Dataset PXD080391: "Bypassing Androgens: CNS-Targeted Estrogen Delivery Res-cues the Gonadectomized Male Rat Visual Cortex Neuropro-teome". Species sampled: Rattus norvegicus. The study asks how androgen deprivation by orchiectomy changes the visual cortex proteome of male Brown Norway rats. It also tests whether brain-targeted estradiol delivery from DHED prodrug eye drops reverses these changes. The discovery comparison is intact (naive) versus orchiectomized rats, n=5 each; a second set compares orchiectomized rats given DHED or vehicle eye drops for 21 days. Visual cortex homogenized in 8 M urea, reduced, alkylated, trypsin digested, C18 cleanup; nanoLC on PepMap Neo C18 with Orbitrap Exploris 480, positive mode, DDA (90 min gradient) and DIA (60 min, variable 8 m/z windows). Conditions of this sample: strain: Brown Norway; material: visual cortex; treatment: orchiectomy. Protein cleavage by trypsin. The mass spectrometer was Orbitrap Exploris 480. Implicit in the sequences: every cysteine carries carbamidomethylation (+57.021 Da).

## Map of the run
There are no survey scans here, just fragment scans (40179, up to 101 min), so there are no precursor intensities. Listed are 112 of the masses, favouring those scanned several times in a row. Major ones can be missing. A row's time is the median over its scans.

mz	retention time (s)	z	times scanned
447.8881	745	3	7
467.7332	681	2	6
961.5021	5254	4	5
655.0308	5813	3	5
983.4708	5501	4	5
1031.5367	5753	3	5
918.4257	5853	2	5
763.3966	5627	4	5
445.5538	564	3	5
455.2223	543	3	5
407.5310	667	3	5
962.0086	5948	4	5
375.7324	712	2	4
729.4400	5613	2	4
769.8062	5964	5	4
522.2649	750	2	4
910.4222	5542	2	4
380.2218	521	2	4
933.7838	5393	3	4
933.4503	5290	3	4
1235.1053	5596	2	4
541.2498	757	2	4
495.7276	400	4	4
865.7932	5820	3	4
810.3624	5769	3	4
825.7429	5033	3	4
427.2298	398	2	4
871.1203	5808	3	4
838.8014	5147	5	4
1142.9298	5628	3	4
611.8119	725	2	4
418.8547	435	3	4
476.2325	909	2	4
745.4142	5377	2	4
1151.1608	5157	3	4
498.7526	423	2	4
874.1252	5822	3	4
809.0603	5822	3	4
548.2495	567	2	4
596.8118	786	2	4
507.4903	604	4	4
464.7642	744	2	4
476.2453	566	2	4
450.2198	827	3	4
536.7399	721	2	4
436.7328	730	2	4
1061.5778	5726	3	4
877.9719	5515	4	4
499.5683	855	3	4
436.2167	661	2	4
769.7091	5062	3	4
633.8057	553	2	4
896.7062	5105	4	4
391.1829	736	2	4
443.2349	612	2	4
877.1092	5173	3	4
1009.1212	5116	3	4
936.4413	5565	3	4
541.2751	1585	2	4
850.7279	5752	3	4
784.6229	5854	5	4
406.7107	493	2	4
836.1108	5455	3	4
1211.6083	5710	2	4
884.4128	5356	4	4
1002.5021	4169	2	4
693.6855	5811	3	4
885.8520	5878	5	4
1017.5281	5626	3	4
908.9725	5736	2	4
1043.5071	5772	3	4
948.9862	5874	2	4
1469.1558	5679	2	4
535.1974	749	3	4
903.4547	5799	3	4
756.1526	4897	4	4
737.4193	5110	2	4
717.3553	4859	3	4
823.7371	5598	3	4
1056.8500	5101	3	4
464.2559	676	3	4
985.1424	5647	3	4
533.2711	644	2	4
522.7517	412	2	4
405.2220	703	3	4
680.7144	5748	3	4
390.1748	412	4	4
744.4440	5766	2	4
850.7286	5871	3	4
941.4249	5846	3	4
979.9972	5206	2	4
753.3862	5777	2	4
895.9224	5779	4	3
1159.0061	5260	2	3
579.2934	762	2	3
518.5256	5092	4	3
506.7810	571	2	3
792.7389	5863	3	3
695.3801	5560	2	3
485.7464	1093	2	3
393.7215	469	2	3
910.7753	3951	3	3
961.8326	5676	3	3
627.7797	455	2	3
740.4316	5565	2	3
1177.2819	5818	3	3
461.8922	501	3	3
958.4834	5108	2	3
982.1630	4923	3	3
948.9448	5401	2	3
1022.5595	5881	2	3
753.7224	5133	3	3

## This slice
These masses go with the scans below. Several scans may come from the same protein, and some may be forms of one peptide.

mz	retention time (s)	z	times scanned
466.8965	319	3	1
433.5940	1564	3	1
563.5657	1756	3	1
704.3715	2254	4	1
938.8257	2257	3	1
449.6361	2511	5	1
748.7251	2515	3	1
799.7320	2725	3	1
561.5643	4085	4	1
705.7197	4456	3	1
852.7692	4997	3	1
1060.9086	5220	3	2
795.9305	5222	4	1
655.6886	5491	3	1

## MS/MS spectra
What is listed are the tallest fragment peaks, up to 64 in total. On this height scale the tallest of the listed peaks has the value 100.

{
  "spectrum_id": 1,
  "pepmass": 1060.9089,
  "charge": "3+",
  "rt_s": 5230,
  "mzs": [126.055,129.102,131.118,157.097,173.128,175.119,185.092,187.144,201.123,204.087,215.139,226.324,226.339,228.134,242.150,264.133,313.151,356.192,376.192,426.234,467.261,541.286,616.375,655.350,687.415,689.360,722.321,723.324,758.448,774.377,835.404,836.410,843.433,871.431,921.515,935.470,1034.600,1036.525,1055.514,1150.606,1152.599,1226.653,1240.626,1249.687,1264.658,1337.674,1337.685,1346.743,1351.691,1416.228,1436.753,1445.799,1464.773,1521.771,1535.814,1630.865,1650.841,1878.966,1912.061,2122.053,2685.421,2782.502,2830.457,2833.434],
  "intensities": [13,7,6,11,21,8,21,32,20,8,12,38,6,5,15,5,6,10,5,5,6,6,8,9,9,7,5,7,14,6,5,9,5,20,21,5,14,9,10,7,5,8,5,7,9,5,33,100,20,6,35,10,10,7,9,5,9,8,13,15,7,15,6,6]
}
Rank 1: TLPSPPPEEAHLPLAGQVPSQLYAASLLQR - high, 90%
Fragment assignments: {"175.119": "y1", "616.375": "y5", "687.415": "y6", "758.448": "y7", "921.515": "y8", "1034.600": "y9", "1249.687": "y11", "1346.743": "y12", "1445.799": "y13", "1630.865": "y15", "1912.061": "y18", "2685.421": "y25", "2782.502": "y26", "215.139": "b2", "187.144": "a2", "242.150": "int(LAG)", "313.151": "int(PSQ)", "356.192": "int(AGQV)", "426.234": "int(PSQL)", "467.261": "int(PLAGQ)"}

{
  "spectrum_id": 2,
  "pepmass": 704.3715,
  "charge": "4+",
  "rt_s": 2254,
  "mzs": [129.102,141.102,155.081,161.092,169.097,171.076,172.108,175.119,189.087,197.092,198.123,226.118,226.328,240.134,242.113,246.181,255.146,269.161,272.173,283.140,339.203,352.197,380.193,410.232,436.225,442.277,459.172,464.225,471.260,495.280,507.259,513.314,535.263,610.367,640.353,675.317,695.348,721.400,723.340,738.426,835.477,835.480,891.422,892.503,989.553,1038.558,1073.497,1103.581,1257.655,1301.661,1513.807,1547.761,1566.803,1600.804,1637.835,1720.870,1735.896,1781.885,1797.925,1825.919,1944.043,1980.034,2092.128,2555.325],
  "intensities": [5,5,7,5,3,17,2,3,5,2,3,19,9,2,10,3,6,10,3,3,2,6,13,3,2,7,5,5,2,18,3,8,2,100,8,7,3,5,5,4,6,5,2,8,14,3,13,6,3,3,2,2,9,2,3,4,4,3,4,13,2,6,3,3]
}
Rank 1: STAPAASHPAGKPQPGPTTAPGPQPAGLPR - high, 90%
Fragment assignments: {"175.119": "y1", "272.173": "y2", "442.277": "y4", "513.314": "y5", "610.367": "y6", "738.426": "y7", "835.480": "y8", "892.503": "y9", "989.553": "y10", "495.280": "y10++", "1513.807": "y16", "2092.128": "y22", "189.087": "b2", "723.340": "b8", "1301.661": "b14", "1825.919": "b20", "255.146": "y2-NH3", "721.400": "y7-NH3", "171.076": "b2-H2O", "242.113": "b3-H2O", "161.092": "a2", "695.348": "a8", "1797.925": "a20", "141.102": "int(AP-CO)", "155.081": "int(PG)", "169.097": "int(AP)", "198.123": "int(PQ-CO)", "226.118": "int(PQ)", "240.134": "int(APA)", "283.140": "int(QPG)", "339.203": "int(PAGL)", "380.193": "int(PQPG)", "464.225": "int(PAASH)"}

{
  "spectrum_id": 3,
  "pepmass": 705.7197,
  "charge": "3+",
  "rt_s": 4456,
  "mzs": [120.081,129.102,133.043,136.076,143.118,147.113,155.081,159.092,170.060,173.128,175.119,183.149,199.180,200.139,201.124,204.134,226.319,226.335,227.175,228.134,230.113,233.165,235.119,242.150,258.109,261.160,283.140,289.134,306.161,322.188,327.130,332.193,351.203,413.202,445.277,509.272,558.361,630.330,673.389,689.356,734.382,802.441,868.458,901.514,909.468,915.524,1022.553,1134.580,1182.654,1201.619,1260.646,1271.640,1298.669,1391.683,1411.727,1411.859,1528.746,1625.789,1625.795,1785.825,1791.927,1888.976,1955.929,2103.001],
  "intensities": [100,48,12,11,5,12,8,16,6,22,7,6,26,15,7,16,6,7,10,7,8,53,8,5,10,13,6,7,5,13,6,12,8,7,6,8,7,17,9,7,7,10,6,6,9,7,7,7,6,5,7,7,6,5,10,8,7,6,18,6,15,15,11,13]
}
Rank 1: ILPGGAAEQAGKLTEAVSAFGK - high, 90%
Fragment assignments: {"147.113": "y1", "204.134": "y2", "351.203": "y3", "509.272": "y5", "909.468": "y9", "1022.553": "y10", "1791.927": "y19", "1888.976": "y20", "630.330": "y20+++", "227.175": "b2", "129.102": "y1-H2O", "199.180": "a2", "283.140": "int(PGGA)", "120.081": "immonium F"}
Likely co-fragmented peptide: FIQESIFGLCPHMTEDNKDLIQGK, 4+, precursor 705.85. Ions: b2 261.160, y3 332.193, y4 445.277, y5 558.361, y6 673.389, y8 915.524, y11 1260.646, y12 1391.683, y13 1528.746, y14 1625.795, y15 1785.825, y17 1955.929, y18 2103.001

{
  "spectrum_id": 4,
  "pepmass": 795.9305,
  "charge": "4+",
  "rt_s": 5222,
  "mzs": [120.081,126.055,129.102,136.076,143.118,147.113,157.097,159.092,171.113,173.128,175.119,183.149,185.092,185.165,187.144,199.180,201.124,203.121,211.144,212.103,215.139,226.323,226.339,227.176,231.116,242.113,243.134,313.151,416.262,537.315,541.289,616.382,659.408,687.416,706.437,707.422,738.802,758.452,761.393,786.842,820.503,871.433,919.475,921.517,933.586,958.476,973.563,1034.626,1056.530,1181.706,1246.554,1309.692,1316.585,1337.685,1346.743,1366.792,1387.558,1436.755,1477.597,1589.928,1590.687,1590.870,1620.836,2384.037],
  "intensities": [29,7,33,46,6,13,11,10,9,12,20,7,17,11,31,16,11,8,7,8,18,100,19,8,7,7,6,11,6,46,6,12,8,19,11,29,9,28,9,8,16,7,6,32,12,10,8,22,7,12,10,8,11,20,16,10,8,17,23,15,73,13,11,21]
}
The same neutral mass as scan 1, in a different charge state and at about the same time. Recurring here: scan 1's b2, y1, y5, y6, y7, y8 and y12.
Rank 1: TLPSPPPEEAHLPLAGQVPSQLYAASLLQR - high, 90%
Fragment assignments: {"175.119": "y1", "416.262": "y3", "616.382": "y5", "687.416": "y6", "758.452": "y7", "921.517": "y8", "1346.743": "y12", "215.139": "b2", "187.144": "a2", "313.151": "int(PSQ)", "136.076": "immonium Y"}

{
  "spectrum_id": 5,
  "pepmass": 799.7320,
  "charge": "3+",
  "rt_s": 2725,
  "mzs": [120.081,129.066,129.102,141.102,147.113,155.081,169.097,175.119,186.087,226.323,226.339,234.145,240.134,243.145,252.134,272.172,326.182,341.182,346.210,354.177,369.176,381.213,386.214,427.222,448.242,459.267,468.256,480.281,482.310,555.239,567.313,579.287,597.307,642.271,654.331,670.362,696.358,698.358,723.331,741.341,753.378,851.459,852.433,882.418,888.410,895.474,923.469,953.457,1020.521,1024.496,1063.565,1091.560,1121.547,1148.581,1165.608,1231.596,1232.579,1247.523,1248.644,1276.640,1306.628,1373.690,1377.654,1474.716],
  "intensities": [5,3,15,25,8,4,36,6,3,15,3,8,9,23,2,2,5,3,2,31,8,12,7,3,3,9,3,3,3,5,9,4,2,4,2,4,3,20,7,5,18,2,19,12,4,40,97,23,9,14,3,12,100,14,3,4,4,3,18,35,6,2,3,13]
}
Rank 1: TGARPGGTPGAPAGQPAAEGESVFSK - very high, 99%
Fragment assignments: {"147.113": "y1", "234.145": "y2", "381.213": "y3", "480.281": "y4", "567.313": "y5", "696.358": "y6", "753.378": "y7", "882.418": "y8", "953.457": "y9", "1024.496": "y10", "1121.547": "y11", "1306.628": "y13", "1377.654": "y14", "1474.716": "y15", "386.214": "b4", "597.307": "b7", "698.358": "b8", "852.433": "b10", "923.469": "b11", "1020.521": "b12", "1091.560": "b13", "1148.581": "b14", "1276.640": "b15", "1373.690": "b16", "129.102": "y1-H2O", "1231.596": "y12-H2O", "1232.579": "y12-NH3", "670.362": "a8", "895.474": "a11", "1063.565": "a13", "1248.644": "a15", "129.066": "int(GA)", "141.102": "int(AP-CO)", "155.081": "int(PG)", "169.097": "int(AP)", "186.087": "int(GQ)", "240.134": "int(APA)", "354.177": "int(PAGQ)", "369.176": "int(PAAE)", "555.239": "int(PAAEGE)", "120.081": "immonium F"}

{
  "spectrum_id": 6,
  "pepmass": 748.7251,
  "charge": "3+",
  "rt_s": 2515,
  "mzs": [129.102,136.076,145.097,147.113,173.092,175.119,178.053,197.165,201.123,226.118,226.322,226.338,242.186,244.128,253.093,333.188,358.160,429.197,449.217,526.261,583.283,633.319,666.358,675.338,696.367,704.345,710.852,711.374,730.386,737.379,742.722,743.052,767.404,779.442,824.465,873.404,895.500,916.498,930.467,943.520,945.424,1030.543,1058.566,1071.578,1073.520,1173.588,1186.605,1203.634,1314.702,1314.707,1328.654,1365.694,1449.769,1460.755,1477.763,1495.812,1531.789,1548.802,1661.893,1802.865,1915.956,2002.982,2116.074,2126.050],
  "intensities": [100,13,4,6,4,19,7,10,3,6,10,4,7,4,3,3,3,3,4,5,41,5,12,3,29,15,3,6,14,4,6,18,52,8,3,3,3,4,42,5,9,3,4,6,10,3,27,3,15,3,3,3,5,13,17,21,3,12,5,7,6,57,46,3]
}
Rank 1: TANKDHLVTAYNHLFESKR - high, 90%
Fragment assignments: {"175.119": "y1", "666.358": "y5", "779.442": "y6", "916.498": "y7", "1030.543": "y8", "1365.694": "y11", "173.092": "b2", "1328.654": "b12", "145.097": "a2", "742.722": "parent-H2O+++", "743.052": "parent-NH3+++", "136.076": "immonium Y"}

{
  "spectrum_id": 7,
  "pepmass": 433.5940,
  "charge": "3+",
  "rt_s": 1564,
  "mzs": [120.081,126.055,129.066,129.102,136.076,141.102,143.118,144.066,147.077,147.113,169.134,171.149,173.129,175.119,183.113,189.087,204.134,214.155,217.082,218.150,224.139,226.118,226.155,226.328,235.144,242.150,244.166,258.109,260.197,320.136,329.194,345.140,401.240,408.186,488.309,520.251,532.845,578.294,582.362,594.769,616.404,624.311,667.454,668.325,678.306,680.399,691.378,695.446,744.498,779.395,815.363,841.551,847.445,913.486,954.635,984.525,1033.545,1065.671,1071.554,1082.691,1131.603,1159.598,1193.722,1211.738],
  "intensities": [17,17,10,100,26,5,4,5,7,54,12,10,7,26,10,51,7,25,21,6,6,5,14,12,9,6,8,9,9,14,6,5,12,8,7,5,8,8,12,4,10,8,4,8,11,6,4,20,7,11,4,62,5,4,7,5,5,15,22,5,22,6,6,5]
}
Rank 1: SEQLPKKDIIK - very high, 99%
Fragment assignments: {"147.113": "y1", "260.197": "y2", "488.309": "y4", "616.404": "y5", "744.498": "y6", "841.551": "y7", "954.635": "y8", "1082.691": "y9", "1211.738": "y10", "217.082": "b2", "345.140": "b3", "129.102": "y1-H2O", "1065.671": "y9-NH3", "532.845": "y9-H2O++", "1193.722": "y10-H2O", "189.087": "a2", "582.362": "int(PKKDI)", "695.446": "int(PKKDII)"}

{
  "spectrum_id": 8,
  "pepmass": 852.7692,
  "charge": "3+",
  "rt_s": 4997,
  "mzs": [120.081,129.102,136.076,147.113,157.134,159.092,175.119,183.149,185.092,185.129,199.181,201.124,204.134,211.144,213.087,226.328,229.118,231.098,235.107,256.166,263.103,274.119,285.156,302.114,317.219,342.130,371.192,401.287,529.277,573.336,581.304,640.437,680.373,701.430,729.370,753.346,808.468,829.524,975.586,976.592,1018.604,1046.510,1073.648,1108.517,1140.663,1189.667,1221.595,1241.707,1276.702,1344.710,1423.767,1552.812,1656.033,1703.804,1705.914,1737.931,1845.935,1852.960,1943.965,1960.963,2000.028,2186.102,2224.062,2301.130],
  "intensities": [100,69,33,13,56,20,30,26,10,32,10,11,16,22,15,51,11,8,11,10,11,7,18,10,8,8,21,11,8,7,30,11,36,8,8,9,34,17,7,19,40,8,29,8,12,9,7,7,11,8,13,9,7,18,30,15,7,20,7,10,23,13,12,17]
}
Rank 1: AAIDWFDGKEFSGNPIKVSFATR - very high, 99%
Fragment assignments: {"175.119": "y1", "581.304": "y5", "680.373": "y6", "808.468": "y7", "1018.604": "y9", "1189.667": "y11", "1276.702": "y12", "1423.767": "y13", "1552.812": "y14", "1737.931": "y16", "1852.960": "y17", "2000.028": "y18", "2186.102": "y19", "2301.130": "y20", "256.166": "b3", "371.192": "b4", "120.081": "immonium F", "159.092": "immonium W"}

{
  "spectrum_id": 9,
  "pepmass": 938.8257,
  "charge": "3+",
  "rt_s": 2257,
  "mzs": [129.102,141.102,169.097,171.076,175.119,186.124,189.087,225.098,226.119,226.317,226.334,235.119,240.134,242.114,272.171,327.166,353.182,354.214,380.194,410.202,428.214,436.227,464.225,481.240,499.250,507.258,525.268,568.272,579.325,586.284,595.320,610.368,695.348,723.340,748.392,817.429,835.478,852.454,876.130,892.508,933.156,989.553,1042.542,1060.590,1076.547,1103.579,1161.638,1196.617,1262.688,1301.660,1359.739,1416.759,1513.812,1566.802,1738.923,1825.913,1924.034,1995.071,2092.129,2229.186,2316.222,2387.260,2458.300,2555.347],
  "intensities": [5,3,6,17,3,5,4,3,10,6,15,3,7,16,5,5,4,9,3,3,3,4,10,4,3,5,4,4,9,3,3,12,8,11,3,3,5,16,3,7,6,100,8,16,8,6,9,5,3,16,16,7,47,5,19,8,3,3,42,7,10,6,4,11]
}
Same neutral mass as scan 2, in a different charge state and at about the same time. Shared peaks include scan 2's y1, y2, y6, y8, y9, y10, y16 and y22.
Rank 1: STAPAASHPAGKPQPGPTTAPGPQPAGLPR - very high, 99%
Fragment assignments: {"175.119": "y1", "272.171": "y2", "610.368": "y6", "835.478": "y8", "892.508": "y9", "989.553": "y10", "1060.590": "y11", "1161.638": "y12", "1262.688": "y13", "1359.739": "y14", "1416.759": "y15", "1513.812": "y16", "1738.923": "y18", "1924.034": "y20", "1995.071": "y21", "2092.129": "y22", "2229.186": "y23", "2316.222": "y24", "2387.260": "y25", "2458.300": "y26", "2555.347": "y27", "852.454": "y27+++", "876.130": "y28+++", "189.087": "b2", "428.214": "b5", "499.250": "b6", "586.284": "b7", "723.340": "b8", "1076.547": "b12", "1301.660": "b14", "1825.913": "b20", "171.076": "b2-H2O", "242.114": "b3-H2O", "410.202": "b5-H2O", "481.240": "b6-H2O", "568.272": "b7-H2O", "695.348": "a8", "933.156": "parent-NH3+++", "141.102": "int(AP-CO)", "169.097": "int(AP)", "186.124": "int(GK)", "225.098": "int(SH)", "226.119": "int(PQ)", "235.119": "int(HP)", "240.134": "int(APA)", "327.166": "int(PAAS)", "353.182": "int(PGPT)", "354.214": "int(KPQ)", "380.194": "int(PQPG)", "464.225": "int(PAASH)", "525.268": "int(PGPTTA)", "579.325": "int(PAGKPQ)"}

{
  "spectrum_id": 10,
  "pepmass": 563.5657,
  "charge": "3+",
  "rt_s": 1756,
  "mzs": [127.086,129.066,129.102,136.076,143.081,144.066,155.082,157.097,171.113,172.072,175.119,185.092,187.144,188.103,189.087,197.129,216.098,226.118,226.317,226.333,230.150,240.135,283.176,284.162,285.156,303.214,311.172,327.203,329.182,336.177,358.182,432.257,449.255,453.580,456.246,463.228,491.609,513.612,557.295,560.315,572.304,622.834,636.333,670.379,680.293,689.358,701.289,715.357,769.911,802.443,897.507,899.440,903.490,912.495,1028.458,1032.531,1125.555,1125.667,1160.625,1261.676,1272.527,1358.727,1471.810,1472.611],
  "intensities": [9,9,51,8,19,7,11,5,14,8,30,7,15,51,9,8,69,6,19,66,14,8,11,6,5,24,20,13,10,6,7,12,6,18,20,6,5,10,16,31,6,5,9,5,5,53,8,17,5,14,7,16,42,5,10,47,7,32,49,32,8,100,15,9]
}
Rank 1: DTAEEDDRMYGGSSR - high, 90%
Fragment assignments: {"175.119": "y1", "463.228": "y5", "1028.458": "y9", "1272.527": "y11", "701.289": "y12++", "1472.611": "y13", "189.087": "a2", "136.076": "immonium Y"}
Likely co-fragmented peptide: NTLPTKETIEQEKR, 3+, precursor 562.97. Ions: b2 216.098, y2 303.214, b3 329.182, y3 432.257, y4 560.315, y5 689.358, y6 802.443, y7 903.490, y8 1032.531, y9 1160.625, y10 1261.676, y11 1358.727, y12 1471.810

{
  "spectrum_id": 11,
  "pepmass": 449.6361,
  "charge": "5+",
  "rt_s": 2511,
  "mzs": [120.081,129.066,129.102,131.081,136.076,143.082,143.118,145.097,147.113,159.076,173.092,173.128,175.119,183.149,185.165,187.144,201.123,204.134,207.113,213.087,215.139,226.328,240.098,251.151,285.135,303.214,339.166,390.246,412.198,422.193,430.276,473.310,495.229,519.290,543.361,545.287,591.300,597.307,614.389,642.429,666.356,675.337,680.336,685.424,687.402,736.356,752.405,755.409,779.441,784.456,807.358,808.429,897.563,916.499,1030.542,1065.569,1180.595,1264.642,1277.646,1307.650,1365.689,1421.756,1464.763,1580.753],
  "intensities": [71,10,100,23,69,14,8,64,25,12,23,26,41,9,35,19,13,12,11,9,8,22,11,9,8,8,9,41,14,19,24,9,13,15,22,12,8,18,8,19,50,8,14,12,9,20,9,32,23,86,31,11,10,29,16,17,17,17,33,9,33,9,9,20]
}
Same neutral mass as scan 6, in a different charge state and at about the same time. Recurring here: that scan's b2, y1, y5, y6, y7, y8 and y11.
Rank 1: TANKDHLVTAYNHLFESKR - very high, 99%
Fragment assignments: {"175.119": "y1", "303.214": "y2", "390.246": "y3", "519.290": "y4", "666.356": "y5", "779.441": "y6", "916.499": "y7", "1030.542": "y8", "597.307": "y9++", "1264.642": "y10", "1365.689": "y11", "1464.763": "y12", "173.092": "b2", "145.097": "a2", "495.229": "int(NKDH)", "120.081": "immonium F", "136.076": "immonium Y"}

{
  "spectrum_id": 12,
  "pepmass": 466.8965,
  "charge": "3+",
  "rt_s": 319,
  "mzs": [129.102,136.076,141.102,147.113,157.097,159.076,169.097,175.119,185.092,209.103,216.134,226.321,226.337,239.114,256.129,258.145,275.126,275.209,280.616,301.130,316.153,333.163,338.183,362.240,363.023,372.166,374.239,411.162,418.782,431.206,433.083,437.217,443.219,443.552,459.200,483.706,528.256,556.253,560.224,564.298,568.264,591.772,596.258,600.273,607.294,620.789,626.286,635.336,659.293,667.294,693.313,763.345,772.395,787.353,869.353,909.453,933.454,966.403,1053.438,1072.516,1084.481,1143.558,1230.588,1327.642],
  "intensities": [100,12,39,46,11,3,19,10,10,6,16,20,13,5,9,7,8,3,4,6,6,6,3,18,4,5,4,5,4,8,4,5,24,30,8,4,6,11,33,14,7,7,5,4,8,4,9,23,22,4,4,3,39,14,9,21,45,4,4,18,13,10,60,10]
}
Rank 1: APSAYHHASDSKK - very high, 99%
Fragment assignments: {"147.113": "y1", "275.209": "y2", "362.240": "y3", "564.298": "y5", "635.336": "y6", "772.395": "y7", "909.453": "y8", "1072.516": "y9", "1143.558": "y10", "1230.588": "y11", "1327.642": "y12", "443.219": "y12+++", "169.097": "b2", "256.129": "b3", "129.102": "y1-H2O", "141.102": "a2", "372.166": "int(AYH)", "411.162": "int(HASD)", "459.200": "int(SAYH)", "556.253": "int(PSAYH)", "693.313": "int(PSAYHH)", "136.076": "immonium Y", "443.552": "y12+++ M+1"}

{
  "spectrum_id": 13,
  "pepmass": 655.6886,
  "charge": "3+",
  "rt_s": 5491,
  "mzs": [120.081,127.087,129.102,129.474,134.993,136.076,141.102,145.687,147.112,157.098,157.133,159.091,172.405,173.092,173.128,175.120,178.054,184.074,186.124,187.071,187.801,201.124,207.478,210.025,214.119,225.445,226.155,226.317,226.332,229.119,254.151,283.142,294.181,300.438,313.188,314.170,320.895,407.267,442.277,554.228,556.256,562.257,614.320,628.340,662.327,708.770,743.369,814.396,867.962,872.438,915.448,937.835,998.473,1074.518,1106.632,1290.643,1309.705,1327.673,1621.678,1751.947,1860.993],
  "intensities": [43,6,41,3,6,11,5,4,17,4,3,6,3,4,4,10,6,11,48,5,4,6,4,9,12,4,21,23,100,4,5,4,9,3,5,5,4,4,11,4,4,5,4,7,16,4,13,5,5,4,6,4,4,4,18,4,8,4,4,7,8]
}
Rank 1: NVEGFSPKPMTVLASLFK - high, 90%
Fragment assignments: {"147.112": "y1", "294.181": "y2", "407.267": "y3", "1106.632": "y10", "1751.947": "y16", "214.119": "b2", "129.102": "y1-H2O", "867.962": "y16-NH3++", "186.124": "a2", "313.188": "int(SPK)", "120.081": "immonium F"}

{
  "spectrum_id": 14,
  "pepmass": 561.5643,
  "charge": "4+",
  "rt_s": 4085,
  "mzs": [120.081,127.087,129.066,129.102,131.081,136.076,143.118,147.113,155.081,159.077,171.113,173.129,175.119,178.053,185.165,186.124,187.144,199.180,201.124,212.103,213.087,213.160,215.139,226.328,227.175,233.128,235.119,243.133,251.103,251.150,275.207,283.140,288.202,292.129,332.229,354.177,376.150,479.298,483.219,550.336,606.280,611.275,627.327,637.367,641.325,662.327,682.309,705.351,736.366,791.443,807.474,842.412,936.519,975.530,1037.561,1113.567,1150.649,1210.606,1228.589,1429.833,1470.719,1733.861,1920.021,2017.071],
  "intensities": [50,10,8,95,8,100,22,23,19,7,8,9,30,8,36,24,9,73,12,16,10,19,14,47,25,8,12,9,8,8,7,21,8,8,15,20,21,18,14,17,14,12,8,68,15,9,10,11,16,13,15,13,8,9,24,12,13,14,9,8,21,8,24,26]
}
Relative to scan 3, this peptide measures about 128.09 Da heavier. Recurring here: that scan's b2 and y1. Shifted by that mass: scan 3's y2 to 332.229 (y3 here), y3 to 479.298 (y4 here), y5 to 637.367 (y6 here), y9 to 1037.561 (y10 here), y10 to 1150.649 (y11 here).
Rank 1: ILPGGAAEQAGKLTEAVSAFGKK - very high, 99%
Fragment assignments: {"147.113": "y1", "275.207": "y2", "332.229": "y3", "479.298": "y4", "550.336": "y5", "637.367": "y6", "807.474": "y8", "936.519": "y9", "1037.561": "y10", "1150.649": "y11", "1920.021": "y20", "2017.071": "y21", "227.175": "b2", "129.102": "y1-H2O", "199.180": "a2", "212.103": "int(PGG)", "283.140": "int(PGGA)", "354.177": "int(PGGAA)", "483.219": "int(PGGAAE)", "120.081": "immonium F"}

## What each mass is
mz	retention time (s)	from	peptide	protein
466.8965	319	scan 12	APSAYHHASDSKK	Bsn
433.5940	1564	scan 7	SEQLPKKDIIK	Fkbp3
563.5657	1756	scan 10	DTAEEDDRMYGGSSR	Bsn
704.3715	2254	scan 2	STAPAASHPAGKPQPGPTTAPGPQPAGLPR	Bsn
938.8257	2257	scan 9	STAPAASHPAGKPQPGPTTAPGPQPAGLPR	Bsn
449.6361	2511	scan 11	TANKDHLVTAYNHLFESKR	Fkbp3
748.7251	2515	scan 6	TANKDHLVTAYNHLFESKR	Fkbp3
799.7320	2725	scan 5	TGARPGGTPGAPAGQPAAEGESVFSK	Bsn
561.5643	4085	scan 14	ILPGGAAEQAGKLTEAVSAFGKK	Bsn
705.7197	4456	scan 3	ILPGGAAEQAGKLTEAVSAFGK	Bsn
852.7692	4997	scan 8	AAIDWFDGKEFSGNPIKVSFATR	Fus
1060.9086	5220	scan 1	TLPSPPPEEAHLPLAGQVPSQLYAASLLQR	Bsn
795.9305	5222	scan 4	TLPSPPPEEAHLPLAGQVPSQLYAASLLQR	Bsn
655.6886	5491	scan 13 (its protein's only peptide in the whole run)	NVEGFSPKPMTVLASLFK	CCA tRNA nucleotidyltransferase 1, mitochondrial (A0A8I5ZQ33) (rests on one peptide)

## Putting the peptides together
- Scans 1, 2, 3, 4, 5, 9, 10, 12 and 14: 7 peptides of Protein bassoon (Bsn, O88778). These scans cover residues 2890-2919, 3424-3438, 3706-3718, 3823-3852 and 3885-3933 of its 3938 residues.
- Scans 6, 7 and 11: 2 peptides of peptidylprolyl isomerase (Fkbp3, A0A8I6AGJ8). These scans cover residues 17-27 and 53-71 of its 251 residues.